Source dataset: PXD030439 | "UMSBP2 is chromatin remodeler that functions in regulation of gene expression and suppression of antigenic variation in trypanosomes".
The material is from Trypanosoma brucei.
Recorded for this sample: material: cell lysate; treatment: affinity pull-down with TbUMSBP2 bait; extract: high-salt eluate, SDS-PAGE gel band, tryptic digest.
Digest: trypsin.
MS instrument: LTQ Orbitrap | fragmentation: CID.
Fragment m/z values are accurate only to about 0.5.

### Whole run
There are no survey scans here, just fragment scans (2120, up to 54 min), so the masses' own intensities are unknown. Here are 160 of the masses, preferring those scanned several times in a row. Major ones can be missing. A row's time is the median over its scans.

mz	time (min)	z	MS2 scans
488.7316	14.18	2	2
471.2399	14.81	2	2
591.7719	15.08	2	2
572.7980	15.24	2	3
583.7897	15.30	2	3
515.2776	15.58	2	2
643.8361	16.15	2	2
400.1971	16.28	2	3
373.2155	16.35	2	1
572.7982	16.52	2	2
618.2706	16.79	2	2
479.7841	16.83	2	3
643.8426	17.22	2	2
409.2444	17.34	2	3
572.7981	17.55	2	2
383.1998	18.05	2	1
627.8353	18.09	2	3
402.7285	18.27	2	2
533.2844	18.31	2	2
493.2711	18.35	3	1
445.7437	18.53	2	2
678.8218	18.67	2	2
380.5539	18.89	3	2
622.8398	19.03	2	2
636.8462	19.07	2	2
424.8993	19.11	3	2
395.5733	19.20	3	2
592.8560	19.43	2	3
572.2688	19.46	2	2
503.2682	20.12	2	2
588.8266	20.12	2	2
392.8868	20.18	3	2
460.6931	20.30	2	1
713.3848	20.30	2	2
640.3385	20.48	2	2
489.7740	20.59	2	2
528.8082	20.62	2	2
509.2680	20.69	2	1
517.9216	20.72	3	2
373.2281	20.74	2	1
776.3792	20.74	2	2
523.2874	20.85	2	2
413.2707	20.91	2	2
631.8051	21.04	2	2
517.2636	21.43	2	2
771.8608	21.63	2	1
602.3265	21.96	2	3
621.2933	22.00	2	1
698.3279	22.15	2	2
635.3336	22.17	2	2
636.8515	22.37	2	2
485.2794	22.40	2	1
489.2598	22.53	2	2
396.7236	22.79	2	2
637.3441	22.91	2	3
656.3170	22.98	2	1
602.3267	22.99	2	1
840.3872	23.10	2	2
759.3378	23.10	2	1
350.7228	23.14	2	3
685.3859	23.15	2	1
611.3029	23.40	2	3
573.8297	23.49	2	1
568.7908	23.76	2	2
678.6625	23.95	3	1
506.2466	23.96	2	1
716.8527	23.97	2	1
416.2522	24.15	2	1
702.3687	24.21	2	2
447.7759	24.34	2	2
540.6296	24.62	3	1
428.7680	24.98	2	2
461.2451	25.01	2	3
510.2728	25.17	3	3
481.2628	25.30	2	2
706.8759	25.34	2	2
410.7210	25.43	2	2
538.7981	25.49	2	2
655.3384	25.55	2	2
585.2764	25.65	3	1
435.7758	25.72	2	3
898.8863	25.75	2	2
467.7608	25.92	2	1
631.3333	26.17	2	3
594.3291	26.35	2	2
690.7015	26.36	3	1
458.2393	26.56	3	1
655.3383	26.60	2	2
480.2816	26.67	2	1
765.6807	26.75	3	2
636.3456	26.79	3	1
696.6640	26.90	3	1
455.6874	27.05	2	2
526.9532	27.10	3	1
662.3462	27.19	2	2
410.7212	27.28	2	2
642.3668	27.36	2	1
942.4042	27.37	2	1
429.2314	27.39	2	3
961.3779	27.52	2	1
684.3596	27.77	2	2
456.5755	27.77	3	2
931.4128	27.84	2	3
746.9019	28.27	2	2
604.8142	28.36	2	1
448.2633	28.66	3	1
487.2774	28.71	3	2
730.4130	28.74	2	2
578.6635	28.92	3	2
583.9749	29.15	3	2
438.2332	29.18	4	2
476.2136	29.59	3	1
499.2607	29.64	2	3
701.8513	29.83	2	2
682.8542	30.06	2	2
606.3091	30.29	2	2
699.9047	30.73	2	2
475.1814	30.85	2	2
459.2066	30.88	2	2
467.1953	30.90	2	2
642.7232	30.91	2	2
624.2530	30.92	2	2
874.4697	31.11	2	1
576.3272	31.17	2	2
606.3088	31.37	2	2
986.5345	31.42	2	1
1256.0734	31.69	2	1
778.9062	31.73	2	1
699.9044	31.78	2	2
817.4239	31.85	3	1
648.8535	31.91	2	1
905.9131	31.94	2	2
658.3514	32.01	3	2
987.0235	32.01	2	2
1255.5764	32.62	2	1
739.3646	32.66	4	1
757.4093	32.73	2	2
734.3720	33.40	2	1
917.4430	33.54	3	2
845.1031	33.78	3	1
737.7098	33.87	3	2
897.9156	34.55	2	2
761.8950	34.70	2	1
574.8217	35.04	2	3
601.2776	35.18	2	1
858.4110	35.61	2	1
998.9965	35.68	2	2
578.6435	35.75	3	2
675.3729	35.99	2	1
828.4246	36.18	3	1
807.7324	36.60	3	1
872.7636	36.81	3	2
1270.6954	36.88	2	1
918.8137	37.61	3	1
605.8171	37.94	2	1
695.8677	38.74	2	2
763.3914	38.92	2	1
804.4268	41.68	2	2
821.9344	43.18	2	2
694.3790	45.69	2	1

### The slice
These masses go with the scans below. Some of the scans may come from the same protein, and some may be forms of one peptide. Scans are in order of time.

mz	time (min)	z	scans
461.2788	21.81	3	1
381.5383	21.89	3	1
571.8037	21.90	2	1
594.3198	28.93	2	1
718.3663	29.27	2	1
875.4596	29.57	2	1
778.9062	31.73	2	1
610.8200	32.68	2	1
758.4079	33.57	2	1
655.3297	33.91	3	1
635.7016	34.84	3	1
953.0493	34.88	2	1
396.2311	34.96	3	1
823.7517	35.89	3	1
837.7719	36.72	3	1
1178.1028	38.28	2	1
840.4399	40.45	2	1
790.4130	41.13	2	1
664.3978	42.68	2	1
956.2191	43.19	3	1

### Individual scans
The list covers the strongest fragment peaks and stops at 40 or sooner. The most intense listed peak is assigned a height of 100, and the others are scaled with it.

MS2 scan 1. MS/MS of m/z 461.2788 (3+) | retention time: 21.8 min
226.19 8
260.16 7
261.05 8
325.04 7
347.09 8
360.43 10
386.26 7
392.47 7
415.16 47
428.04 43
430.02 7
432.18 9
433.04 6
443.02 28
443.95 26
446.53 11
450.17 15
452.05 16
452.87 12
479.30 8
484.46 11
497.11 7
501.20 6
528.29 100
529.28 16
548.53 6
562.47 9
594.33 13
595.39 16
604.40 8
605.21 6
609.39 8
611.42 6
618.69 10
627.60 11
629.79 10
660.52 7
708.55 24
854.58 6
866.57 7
What it could be:
1. REEIPKQQILK (very high, 99%)
Protein: Amidinotransferase (Tb04.2L9.440, Q581V1)
Assignments: y2 at 260.16, b3 at 415.16, y7^2 at 428.04, b7-18^2 at 432.18, y8^2 at 484.46, y4 at 501.20, b4 at 528.29, b4 isotope at 529.28, y10-18^2 at 604.40, b10-18^2 at 609.39, b10^2 at 618.69, y7 at 854.58

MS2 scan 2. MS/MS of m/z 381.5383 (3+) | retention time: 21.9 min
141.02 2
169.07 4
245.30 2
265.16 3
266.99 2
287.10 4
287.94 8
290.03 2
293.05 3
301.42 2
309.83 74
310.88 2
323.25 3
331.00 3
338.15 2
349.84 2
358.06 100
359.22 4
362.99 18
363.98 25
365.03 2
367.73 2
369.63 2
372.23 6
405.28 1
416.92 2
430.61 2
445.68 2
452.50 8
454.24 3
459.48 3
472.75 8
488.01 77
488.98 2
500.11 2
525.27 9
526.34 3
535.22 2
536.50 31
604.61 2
What it could be:
1. APAAVDWREK (very high, 98%)
Protein: Cysteine proteinase (P14658)
Assignments: b2 at 169.07, y4^2 at 309.83, y9^3 at 358.06, y7^2 at 452.50, y8^2 at 488.01, b6 at 525.27, b6 isotope at 526.34, y9^2 at 536.50

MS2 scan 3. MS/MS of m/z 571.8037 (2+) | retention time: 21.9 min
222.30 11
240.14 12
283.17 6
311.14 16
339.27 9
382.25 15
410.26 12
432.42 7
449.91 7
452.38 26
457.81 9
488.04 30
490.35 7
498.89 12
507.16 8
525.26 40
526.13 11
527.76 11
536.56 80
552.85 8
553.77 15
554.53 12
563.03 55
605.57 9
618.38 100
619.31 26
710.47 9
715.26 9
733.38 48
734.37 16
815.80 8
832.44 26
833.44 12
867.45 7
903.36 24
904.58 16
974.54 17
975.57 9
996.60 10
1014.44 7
The same neutral mass as scan 2, at another charge and at about the same time. Shared peaks include scan 2's b6, y7^2, y8^2 and y9^2.
What it could be:
1. APAAVDWREK (very high, 99%)
Protein: Cysteine proteinase (P14658)
Assignments: b3 at 240.14, a4 at 283.17, b4 at 311.14, a5 at 382.25, b5 at 410.26, y3 at 432.42, y7^2 at 452.38, y8^2 at 488.04, b9^2 at 498.89, b6 at 525.26, b6 isotope at 526.13, y9^2 at 536.56, parent-18^2 at 563.03, y4 at 618.38, y4 isotope at 619.31, y5 at 733.38, y5 isotope at 734.37, y6 at 832.44, y6 isotope at 833.44, b8 at 867.45, y7 at 903.36, y8 at 974.54, y8 isotope at 975.57, b9 at 996.60

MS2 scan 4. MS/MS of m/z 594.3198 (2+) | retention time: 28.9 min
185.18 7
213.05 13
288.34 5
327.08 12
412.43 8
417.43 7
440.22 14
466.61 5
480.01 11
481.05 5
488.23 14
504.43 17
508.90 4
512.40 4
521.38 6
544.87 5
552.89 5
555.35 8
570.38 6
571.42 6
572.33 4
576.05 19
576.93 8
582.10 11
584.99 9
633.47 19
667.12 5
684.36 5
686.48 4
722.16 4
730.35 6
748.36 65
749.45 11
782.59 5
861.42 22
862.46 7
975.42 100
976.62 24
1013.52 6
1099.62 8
What it could be:
1. VINLDESELR (very high, 99%)
Protein: Amidinotransferase (Tb04.2L9.440, Q581V1)
Assignments: a2 at 185.18, b2 at 213.05, y2 at 288.34, b3 at 327.08, a4 at 412.43, y3 at 417.43, b4 at 440.22, y8^2 at 488.23, y4 at 504.43, y9^2 at 544.87, b5 at 555.35, y5 at 633.47, b6 at 684.36, y6-18 at 730.35, y6 at 748.36, y6 isotope at 749.45, y7 at 861.42, y7 isotope at 862.46, y8 at 975.42, y8 isotope at 976.62, b9 at 1013.52

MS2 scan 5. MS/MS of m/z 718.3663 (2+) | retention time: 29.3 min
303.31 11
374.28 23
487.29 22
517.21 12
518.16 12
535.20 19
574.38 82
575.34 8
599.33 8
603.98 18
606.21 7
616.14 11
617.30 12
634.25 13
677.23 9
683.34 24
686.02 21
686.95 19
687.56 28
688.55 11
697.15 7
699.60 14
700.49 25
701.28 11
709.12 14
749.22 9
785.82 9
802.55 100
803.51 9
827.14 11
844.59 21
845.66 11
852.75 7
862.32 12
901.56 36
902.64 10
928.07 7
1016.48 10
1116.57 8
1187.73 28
What it could be:
1. FTGNDVDISLAQR (very high, 99%)
Protein: Uncharacterized protein (Tb09.211.4630, Q38D45)
Assignments: y2 at 303.31, y3 at 374.28, y4 at 487.29, b5-18 at 517.21, b5-17 at 518.16, b5 at 535.20, y5 at 574.38, y5 isotope at 575.34, a6 at 606.21, b6-17 at 617.30, b6 at 634.25, y6 at 687.56, y6 isotope at 688.55, b7 at 749.22, y7 at 802.55, y7 isotope at 803.51, b8 at 862.32, y8 at 901.56, y8 isotope at 902.64, y9 at 1016.48, b11-17 at 1116.57, y11 at 1187.73

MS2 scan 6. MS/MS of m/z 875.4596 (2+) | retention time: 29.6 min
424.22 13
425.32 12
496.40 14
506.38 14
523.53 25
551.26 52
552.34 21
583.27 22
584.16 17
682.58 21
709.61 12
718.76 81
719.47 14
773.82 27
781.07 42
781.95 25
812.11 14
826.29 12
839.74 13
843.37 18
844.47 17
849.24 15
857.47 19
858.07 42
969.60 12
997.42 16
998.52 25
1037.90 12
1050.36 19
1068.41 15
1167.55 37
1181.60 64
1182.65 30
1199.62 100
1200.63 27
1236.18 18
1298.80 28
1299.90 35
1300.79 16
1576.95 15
What it could be: none found

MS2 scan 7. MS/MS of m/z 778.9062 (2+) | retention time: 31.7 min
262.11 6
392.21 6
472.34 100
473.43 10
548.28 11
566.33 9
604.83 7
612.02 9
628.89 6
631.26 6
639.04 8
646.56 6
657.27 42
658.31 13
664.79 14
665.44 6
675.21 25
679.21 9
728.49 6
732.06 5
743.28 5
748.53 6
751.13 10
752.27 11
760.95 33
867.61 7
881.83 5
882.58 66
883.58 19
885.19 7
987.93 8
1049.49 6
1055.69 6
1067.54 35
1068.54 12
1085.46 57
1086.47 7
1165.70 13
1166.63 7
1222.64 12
What it could be:
1. SC(cam)SGPSVPITVPLDK (very high, 99%)
Protein: Cysteine proteinase (P14658)
Assignments: y2 at 262.11, b4 at 392.21, y4 at 472.34, y4 isotope at 473.43, a6 at 548.28, y12^2 at 612.02, b7-18 at 657.27, b7-18 isotope at 658.31, b7 at 675.21, y8 at 882.58, y8 isotope at 883.58, b11-18 at 1067.54, y10 at 1068.54, b11 at 1085.46, b11 isotope at 1086.47, y11 at 1165.70, y11 isotope at 1166.63, y12 at 1222.64

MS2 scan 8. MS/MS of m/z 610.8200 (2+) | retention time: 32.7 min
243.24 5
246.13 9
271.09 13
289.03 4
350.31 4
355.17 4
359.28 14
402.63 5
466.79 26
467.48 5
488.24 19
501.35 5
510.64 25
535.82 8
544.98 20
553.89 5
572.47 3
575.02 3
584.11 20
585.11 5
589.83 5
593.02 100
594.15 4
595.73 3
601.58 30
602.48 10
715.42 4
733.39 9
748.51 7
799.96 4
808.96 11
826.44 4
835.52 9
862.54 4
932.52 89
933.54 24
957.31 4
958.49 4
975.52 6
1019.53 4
What it could be:
1. GGSSPSFLEIAR (very high, 99%)
Protein: Uncharacterized protein (Tb10.61.1970, Q388D4)
Assignments: y2 at 246.13, b4-18 at 271.09, b4 at 289.03, y3 at 359.28, y8^2 at 466.79, y4 at 488.24, y9-18^2 at 501.35, y9^2 at 510.64, y10-18^2 at 544.98, y10^2 at 553.89, b8-18 at 715.42, b8 at 733.39, y6 at 748.51, y7 at 835.52, b9 at 862.54, y8 at 932.52, y8 isotope at 933.54, b10 at 975.52, y9 at 1019.53

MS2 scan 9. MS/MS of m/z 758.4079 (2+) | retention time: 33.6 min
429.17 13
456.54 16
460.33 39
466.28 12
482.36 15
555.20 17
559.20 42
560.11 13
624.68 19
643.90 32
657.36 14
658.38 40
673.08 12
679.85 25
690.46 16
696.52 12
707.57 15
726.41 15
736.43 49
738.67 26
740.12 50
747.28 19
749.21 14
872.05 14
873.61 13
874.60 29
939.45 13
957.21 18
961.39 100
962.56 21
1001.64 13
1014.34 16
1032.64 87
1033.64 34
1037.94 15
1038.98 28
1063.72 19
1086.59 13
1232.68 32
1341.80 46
What it could be:
1. SPVSLASDTVVDAVR (very high, 99%)
Protein: Uncharacterized protein (Tb11.01.0240, Q384I8)
Assignments: y4 at 460.33, b5-18 at 466.28, b6 at 555.20, y5 at 559.20, y5 isotope at 560.11, y6 at 658.38, parent-18^2 at 749.21, y8 at 874.60, b10-18 at 939.45, y9 at 961.39, y9 isotope at 962.56, y10 at 1032.64, y10 isotope at 1033.64, y12 at 1232.68, b14 at 1341.80

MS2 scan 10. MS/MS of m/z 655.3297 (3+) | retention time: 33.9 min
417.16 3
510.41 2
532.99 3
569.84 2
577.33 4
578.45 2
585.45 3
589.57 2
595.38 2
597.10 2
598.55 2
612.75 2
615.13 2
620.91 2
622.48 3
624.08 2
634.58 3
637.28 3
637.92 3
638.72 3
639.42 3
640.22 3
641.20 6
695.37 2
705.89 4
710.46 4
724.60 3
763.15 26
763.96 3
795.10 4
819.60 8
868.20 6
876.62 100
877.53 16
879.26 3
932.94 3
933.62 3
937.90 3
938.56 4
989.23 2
What it could be:
1. VINLDESELRAFC(cam)GNAR (very high, 99%)
Protein: Amidinotransferase (Tb04.2L9.440, Q581V1)
Assignments: y4 at 417.16, y9^2 at 532.99, y5 at 577.33, b10^2 at 585.45, y13^2 at 763.15, y14^2 at 819.60, y15^2 at 876.62, y16^2 at 932.94

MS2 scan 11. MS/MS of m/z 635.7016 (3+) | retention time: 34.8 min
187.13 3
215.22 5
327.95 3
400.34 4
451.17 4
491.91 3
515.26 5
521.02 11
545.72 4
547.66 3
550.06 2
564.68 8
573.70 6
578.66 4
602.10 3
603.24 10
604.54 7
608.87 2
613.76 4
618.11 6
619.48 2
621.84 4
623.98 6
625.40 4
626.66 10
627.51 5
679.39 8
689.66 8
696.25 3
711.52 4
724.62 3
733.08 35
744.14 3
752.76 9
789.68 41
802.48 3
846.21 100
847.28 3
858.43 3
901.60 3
What it could be:
1. TLLLSNSSVFAKPSLTAR (high, 90%)
Protein: Uncharacterized protein (Tb11.01.0240, Q384I8)
Assignments: a2 at 187.13, b2 at 215.22, y15-18^3 or y15-17^3 at 521.02, y16^3 at 564.68, b6-17 at 625.40, y13^2 at 689.66, y14^2 at 733.08, y15^2 at 789.68, y16^2 at 846.21

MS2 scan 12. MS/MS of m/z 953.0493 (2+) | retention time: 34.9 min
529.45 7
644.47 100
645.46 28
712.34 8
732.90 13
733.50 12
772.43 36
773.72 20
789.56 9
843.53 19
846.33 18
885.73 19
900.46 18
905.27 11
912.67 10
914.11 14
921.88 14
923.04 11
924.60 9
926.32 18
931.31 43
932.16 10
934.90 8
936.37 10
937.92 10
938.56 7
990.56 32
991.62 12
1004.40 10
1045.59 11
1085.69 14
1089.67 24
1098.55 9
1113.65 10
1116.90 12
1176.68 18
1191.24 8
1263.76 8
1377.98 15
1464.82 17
What it could be:
1. TLLLSNSSVFAKPSLTAR (very high, 99%)
Protein: Uncharacterized protein (Tb11.01.0240, Q384I8)
Assignments: y5-18 at 529.45, y6 at 644.47, y6 isotope at 645.46, b7-17 at 712.34, y14^2 at 732.90, y7 at 772.43, y15^2 at 789.56, y8 at 843.53, y9 at 990.56, y9 isotope at 991.62, b10-17 at 1045.59, y10 at 1089.67, y11 at 1176.68, y12 at 1263.76, y14 at 1464.82

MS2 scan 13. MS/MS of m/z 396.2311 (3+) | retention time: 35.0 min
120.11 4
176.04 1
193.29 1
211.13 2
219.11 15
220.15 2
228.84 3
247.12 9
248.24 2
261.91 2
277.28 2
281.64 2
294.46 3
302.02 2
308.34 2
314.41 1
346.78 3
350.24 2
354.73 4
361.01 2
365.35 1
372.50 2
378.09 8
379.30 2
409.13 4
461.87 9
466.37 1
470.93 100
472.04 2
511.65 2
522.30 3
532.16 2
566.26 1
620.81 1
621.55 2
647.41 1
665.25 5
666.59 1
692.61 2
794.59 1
What it could be:
1. FVFTAVLPHR (very high, 99%)
Protein: Amidinotransferase (Tb04.2L9.440, Q581V1)
Assignments: a2 at 219.11, b2 at 247.12, y4^2 at 261.91, y6^2 at 346.78, y3 at 409.13, y8-18^2 at 461.87, y8^2 at 470.93, y4 at 522.30, y5 at 621.55, b6 at 665.25

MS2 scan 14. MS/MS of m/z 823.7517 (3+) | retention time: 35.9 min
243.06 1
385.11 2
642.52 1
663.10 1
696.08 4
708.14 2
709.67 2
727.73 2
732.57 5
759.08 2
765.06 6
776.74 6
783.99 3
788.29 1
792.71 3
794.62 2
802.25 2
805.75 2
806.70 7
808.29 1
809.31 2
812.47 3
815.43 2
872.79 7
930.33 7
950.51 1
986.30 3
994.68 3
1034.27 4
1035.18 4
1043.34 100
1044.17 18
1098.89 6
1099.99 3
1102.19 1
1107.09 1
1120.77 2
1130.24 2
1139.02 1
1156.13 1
What it could be:
1. AANQPEDNC(cam)GIEVVDLVELQKK (high, 90%)
Protein: Amidinotransferase (Tb04.2L9.440, Q581V1)
Assignments: b4 at 385.11, y15^2 at 872.79, y16^2 at 930.33, y17^2 at 994.68, y18^2 at 1043.34

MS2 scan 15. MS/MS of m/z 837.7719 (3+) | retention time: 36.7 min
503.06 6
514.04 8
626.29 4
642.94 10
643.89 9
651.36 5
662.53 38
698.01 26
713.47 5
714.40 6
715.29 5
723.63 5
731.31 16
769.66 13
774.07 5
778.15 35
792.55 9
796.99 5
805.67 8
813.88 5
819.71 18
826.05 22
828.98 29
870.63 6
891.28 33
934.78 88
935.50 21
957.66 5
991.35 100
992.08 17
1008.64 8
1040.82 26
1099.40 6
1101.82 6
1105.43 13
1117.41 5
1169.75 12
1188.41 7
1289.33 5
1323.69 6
What it could be:
1. SSEQVLSIIC(cam)APENLNIPNEKR (high, 90%)
Protein: Amidinotransferase (Tb04.2L9.440, Q581V1)
Assignments: a5 at 503.06, b5-17 at 514.04, y11^2 at 662.53, y12^2 at 698.01, b7 at 731.31, y13^2 at 778.15, y7 at 870.63, y15^2 at 891.28, y16^2 or b17^2 at 934.78, b9 at 957.66, y17^2 at 991.35, y18^2 or b19^2 at 1040.82, b10-18 at 1099.40, b20^2 at 1105.43, b10 at 1117.41, b11 at 1188.41, y11 at 1323.69

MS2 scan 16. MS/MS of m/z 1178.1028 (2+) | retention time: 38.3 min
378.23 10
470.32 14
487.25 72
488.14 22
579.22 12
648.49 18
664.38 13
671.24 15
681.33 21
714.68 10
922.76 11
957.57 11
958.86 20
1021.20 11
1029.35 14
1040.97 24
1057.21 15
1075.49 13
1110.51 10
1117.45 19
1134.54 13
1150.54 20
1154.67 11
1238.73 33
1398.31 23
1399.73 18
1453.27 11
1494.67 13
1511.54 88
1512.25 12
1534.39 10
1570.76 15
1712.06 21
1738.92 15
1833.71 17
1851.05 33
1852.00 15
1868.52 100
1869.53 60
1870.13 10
What it could be:
1. SSEQVLSIIC(cam)APENLNIPNEK (high, 90%)
Protein: Amidinotransferase (Tb04.2L9.440, Q581V1)
Assignments: y4 at 487.25, y4 isotope at 488.14, b9 at 957.57, b10 at 1117.45, y20^2 at 1134.54, y10-17 at 1150.54, y11 at 1238.73, y13-17 at 1494.67, y13 at 1511.54, b17 at 1868.52, b17 isotope at 1869.53

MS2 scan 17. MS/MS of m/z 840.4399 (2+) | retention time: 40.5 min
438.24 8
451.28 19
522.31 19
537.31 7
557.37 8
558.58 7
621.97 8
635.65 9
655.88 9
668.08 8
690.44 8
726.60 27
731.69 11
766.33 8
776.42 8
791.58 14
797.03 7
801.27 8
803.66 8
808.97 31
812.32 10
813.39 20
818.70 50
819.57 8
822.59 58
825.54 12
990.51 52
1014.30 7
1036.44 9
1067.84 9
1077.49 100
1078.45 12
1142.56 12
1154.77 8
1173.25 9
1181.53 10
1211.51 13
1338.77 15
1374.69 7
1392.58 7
What it could be:
1. EVLGGFSPEELAYLR (very high, 99%)
Protein: Uncharacterized protein (Tb11.01.0240, Q384I8)
Assignments: b5-18 at 438.24, y3 at 451.28, y4 at 522.31, b7 at 690.44, y13^2 at 726.60, y8 at 990.51, y9 at 1077.49, y9 isotope at 1078.45, b12-18 at 1211.51, y12 at 1338.77, b13-18 at 1374.69, b13 at 1392.58

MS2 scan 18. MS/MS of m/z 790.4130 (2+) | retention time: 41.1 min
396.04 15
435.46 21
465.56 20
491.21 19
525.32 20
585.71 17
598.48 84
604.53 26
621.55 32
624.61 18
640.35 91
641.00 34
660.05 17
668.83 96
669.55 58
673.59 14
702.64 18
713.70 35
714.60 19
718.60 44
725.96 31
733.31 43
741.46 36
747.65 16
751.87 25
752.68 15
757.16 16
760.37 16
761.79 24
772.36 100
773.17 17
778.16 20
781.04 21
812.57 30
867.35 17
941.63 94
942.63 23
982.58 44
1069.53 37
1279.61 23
What it could be:
1. SGVGPLQEVDYFIR (very high, 99%)
Protein: Uncharacterized protein (Tb09.211.4630, Q38D45)
Assignments: y3 at 435.46, y4 at 598.48, y10^2 at 640.35, y11-18^2 at 660.05, y11^2 at 668.83, y12^2 at 718.60, y6 at 812.57, y7 at 941.63, y7 isotope at 942.63, b10 at 982.58, y8 at 1069.53

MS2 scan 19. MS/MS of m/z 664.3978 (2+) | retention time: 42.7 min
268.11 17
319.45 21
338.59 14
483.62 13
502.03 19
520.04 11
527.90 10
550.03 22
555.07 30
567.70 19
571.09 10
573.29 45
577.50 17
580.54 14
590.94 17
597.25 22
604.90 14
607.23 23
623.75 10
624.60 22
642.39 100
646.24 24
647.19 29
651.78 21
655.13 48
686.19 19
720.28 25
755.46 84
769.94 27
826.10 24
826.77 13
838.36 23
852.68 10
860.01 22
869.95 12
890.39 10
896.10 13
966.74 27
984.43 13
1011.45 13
What it could be:
1. (ac)-STLASALPLLATK (very high, 99%)
Protein: Uncharacterized protein (Tb11.01.0240, Q384I8)
Assignments: b5 at 502.03, b6 at 573.29, y6 at 642.39, parent-18^2 at 655.13, b7 at 686.19, y7 at 755.46, y10 at 984.43

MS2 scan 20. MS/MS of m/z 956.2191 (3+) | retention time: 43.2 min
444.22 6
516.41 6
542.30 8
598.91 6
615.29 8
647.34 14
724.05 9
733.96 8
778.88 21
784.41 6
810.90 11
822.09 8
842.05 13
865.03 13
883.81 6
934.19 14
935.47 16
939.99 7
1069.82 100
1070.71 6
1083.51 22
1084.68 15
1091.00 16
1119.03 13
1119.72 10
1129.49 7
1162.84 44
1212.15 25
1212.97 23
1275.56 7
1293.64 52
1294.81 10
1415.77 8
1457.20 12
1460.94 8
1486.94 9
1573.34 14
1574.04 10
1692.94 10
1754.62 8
What it could be:
1. SVGSLVSVPVIHGEVLPLPGELGVIEAAK (high, 90%)
Protein: Amidinotransferase (Tb04.2L9.440, Q581V1)
Assignments: b5 at 444.22, y11^2 at 542.30, y12^2 at 598.91, y13^2 at 647.34, b16-18^2 or b16-17^2 at 778.88, y21^2 at 1069.82, y11 at 1083.51, y11 isotope at 1084.68, b22^2 at 1091.00, b23^2 or y22^2 at 1119.03, y23^2 at 1162.84, y24^2 at 1212.15, y13-18 at 1275.56, y13 at 1293.64, y13 isotope at 1294.81, b15 at 1460.94, b16 at 1574.04

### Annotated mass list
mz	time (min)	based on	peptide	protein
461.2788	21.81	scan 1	REEIPKQQILK	Tb04.2L9.440
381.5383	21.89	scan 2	APAAVDWREK	Cysteine proteinase (P14658)
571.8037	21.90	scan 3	APAAVDWREK	Cysteine proteinase (P14658)
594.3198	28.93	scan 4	VINLDESELR	Tb04.2L9.440
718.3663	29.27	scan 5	FTGNDVDISLAQR	Uncharacterized protein (Q38D45)
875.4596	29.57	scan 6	unlabelled	-
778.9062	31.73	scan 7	SC(cam)SGPSVPITVPLDK	Cysteine proteinase (P14658)
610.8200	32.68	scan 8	GGSSPSFLEIAR	Uncharacterized protein (Q388D4)
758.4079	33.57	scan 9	SPVSLASDTVVDAVR	Uncharacterized protein (Q384I8)
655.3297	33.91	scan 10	VINLDESELRAFC(cam)GNAR	Tb04.2L9.440
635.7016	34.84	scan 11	TLLLSNSSVFAKPSLTAR	Uncharacterized protein (Q384I8)
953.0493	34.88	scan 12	TLLLSNSSVFAKPSLTAR	Uncharacterized protein (Q384I8)
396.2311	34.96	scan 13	FVFTAVLPHR	Tb04.2L9.440
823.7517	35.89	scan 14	AANQPEDNC(cam)GIEVVDLVELQKK	Tb04.2L9.440
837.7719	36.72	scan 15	SSEQVLSIIC(cam)APENLNIPNEKR	Tb04.2L9.440
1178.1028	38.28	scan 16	SSEQVLSIIC(cam)APENLNIPNEK	Tb04.2L9.440
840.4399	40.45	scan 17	EVLGGFSPEELAYLR	Uncharacterized protein (Q384I8)
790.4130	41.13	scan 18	SGVGPLQEVDYFIR	Uncharacterized protein (Q38D45)
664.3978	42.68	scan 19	(ac)-STLASALPLLATK	Uncharacterized protein (Q384I8)
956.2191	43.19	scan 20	SVGSLVSVPVIHGEVLPLPGELGVIEAAK	Tb04.2L9.440

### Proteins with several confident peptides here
- Scans 1, 4, 10, 13, 14, 15, 16 and 20: 8 peptides of Amidinotransferase (Tb04.2L9.440, Q581V1). These scans cover residues 116-126, 131-152, 179-210, 266-282 and 338-366 of its 374 residues.
- Scans 2, 3 and 7: 2 peptides of Cysteine proteinase (P14658). These scans cover residues 126-135 and 408-422 of its 450 residues.
- Scans 5 and 18: 2 peptides of Uncharacterized protein (Tb09.211.4630, Q38D45). These scans cover residues 172-185 and 279-291 of its 314 residues.
- Scans 9, 11, 12, 17 and 19: 4 peptides of Uncharacterized protein (Tb11.01.0240, Q384I8). These scans cover residues 2-14, 241-258 and 320-349 of its 388 residues.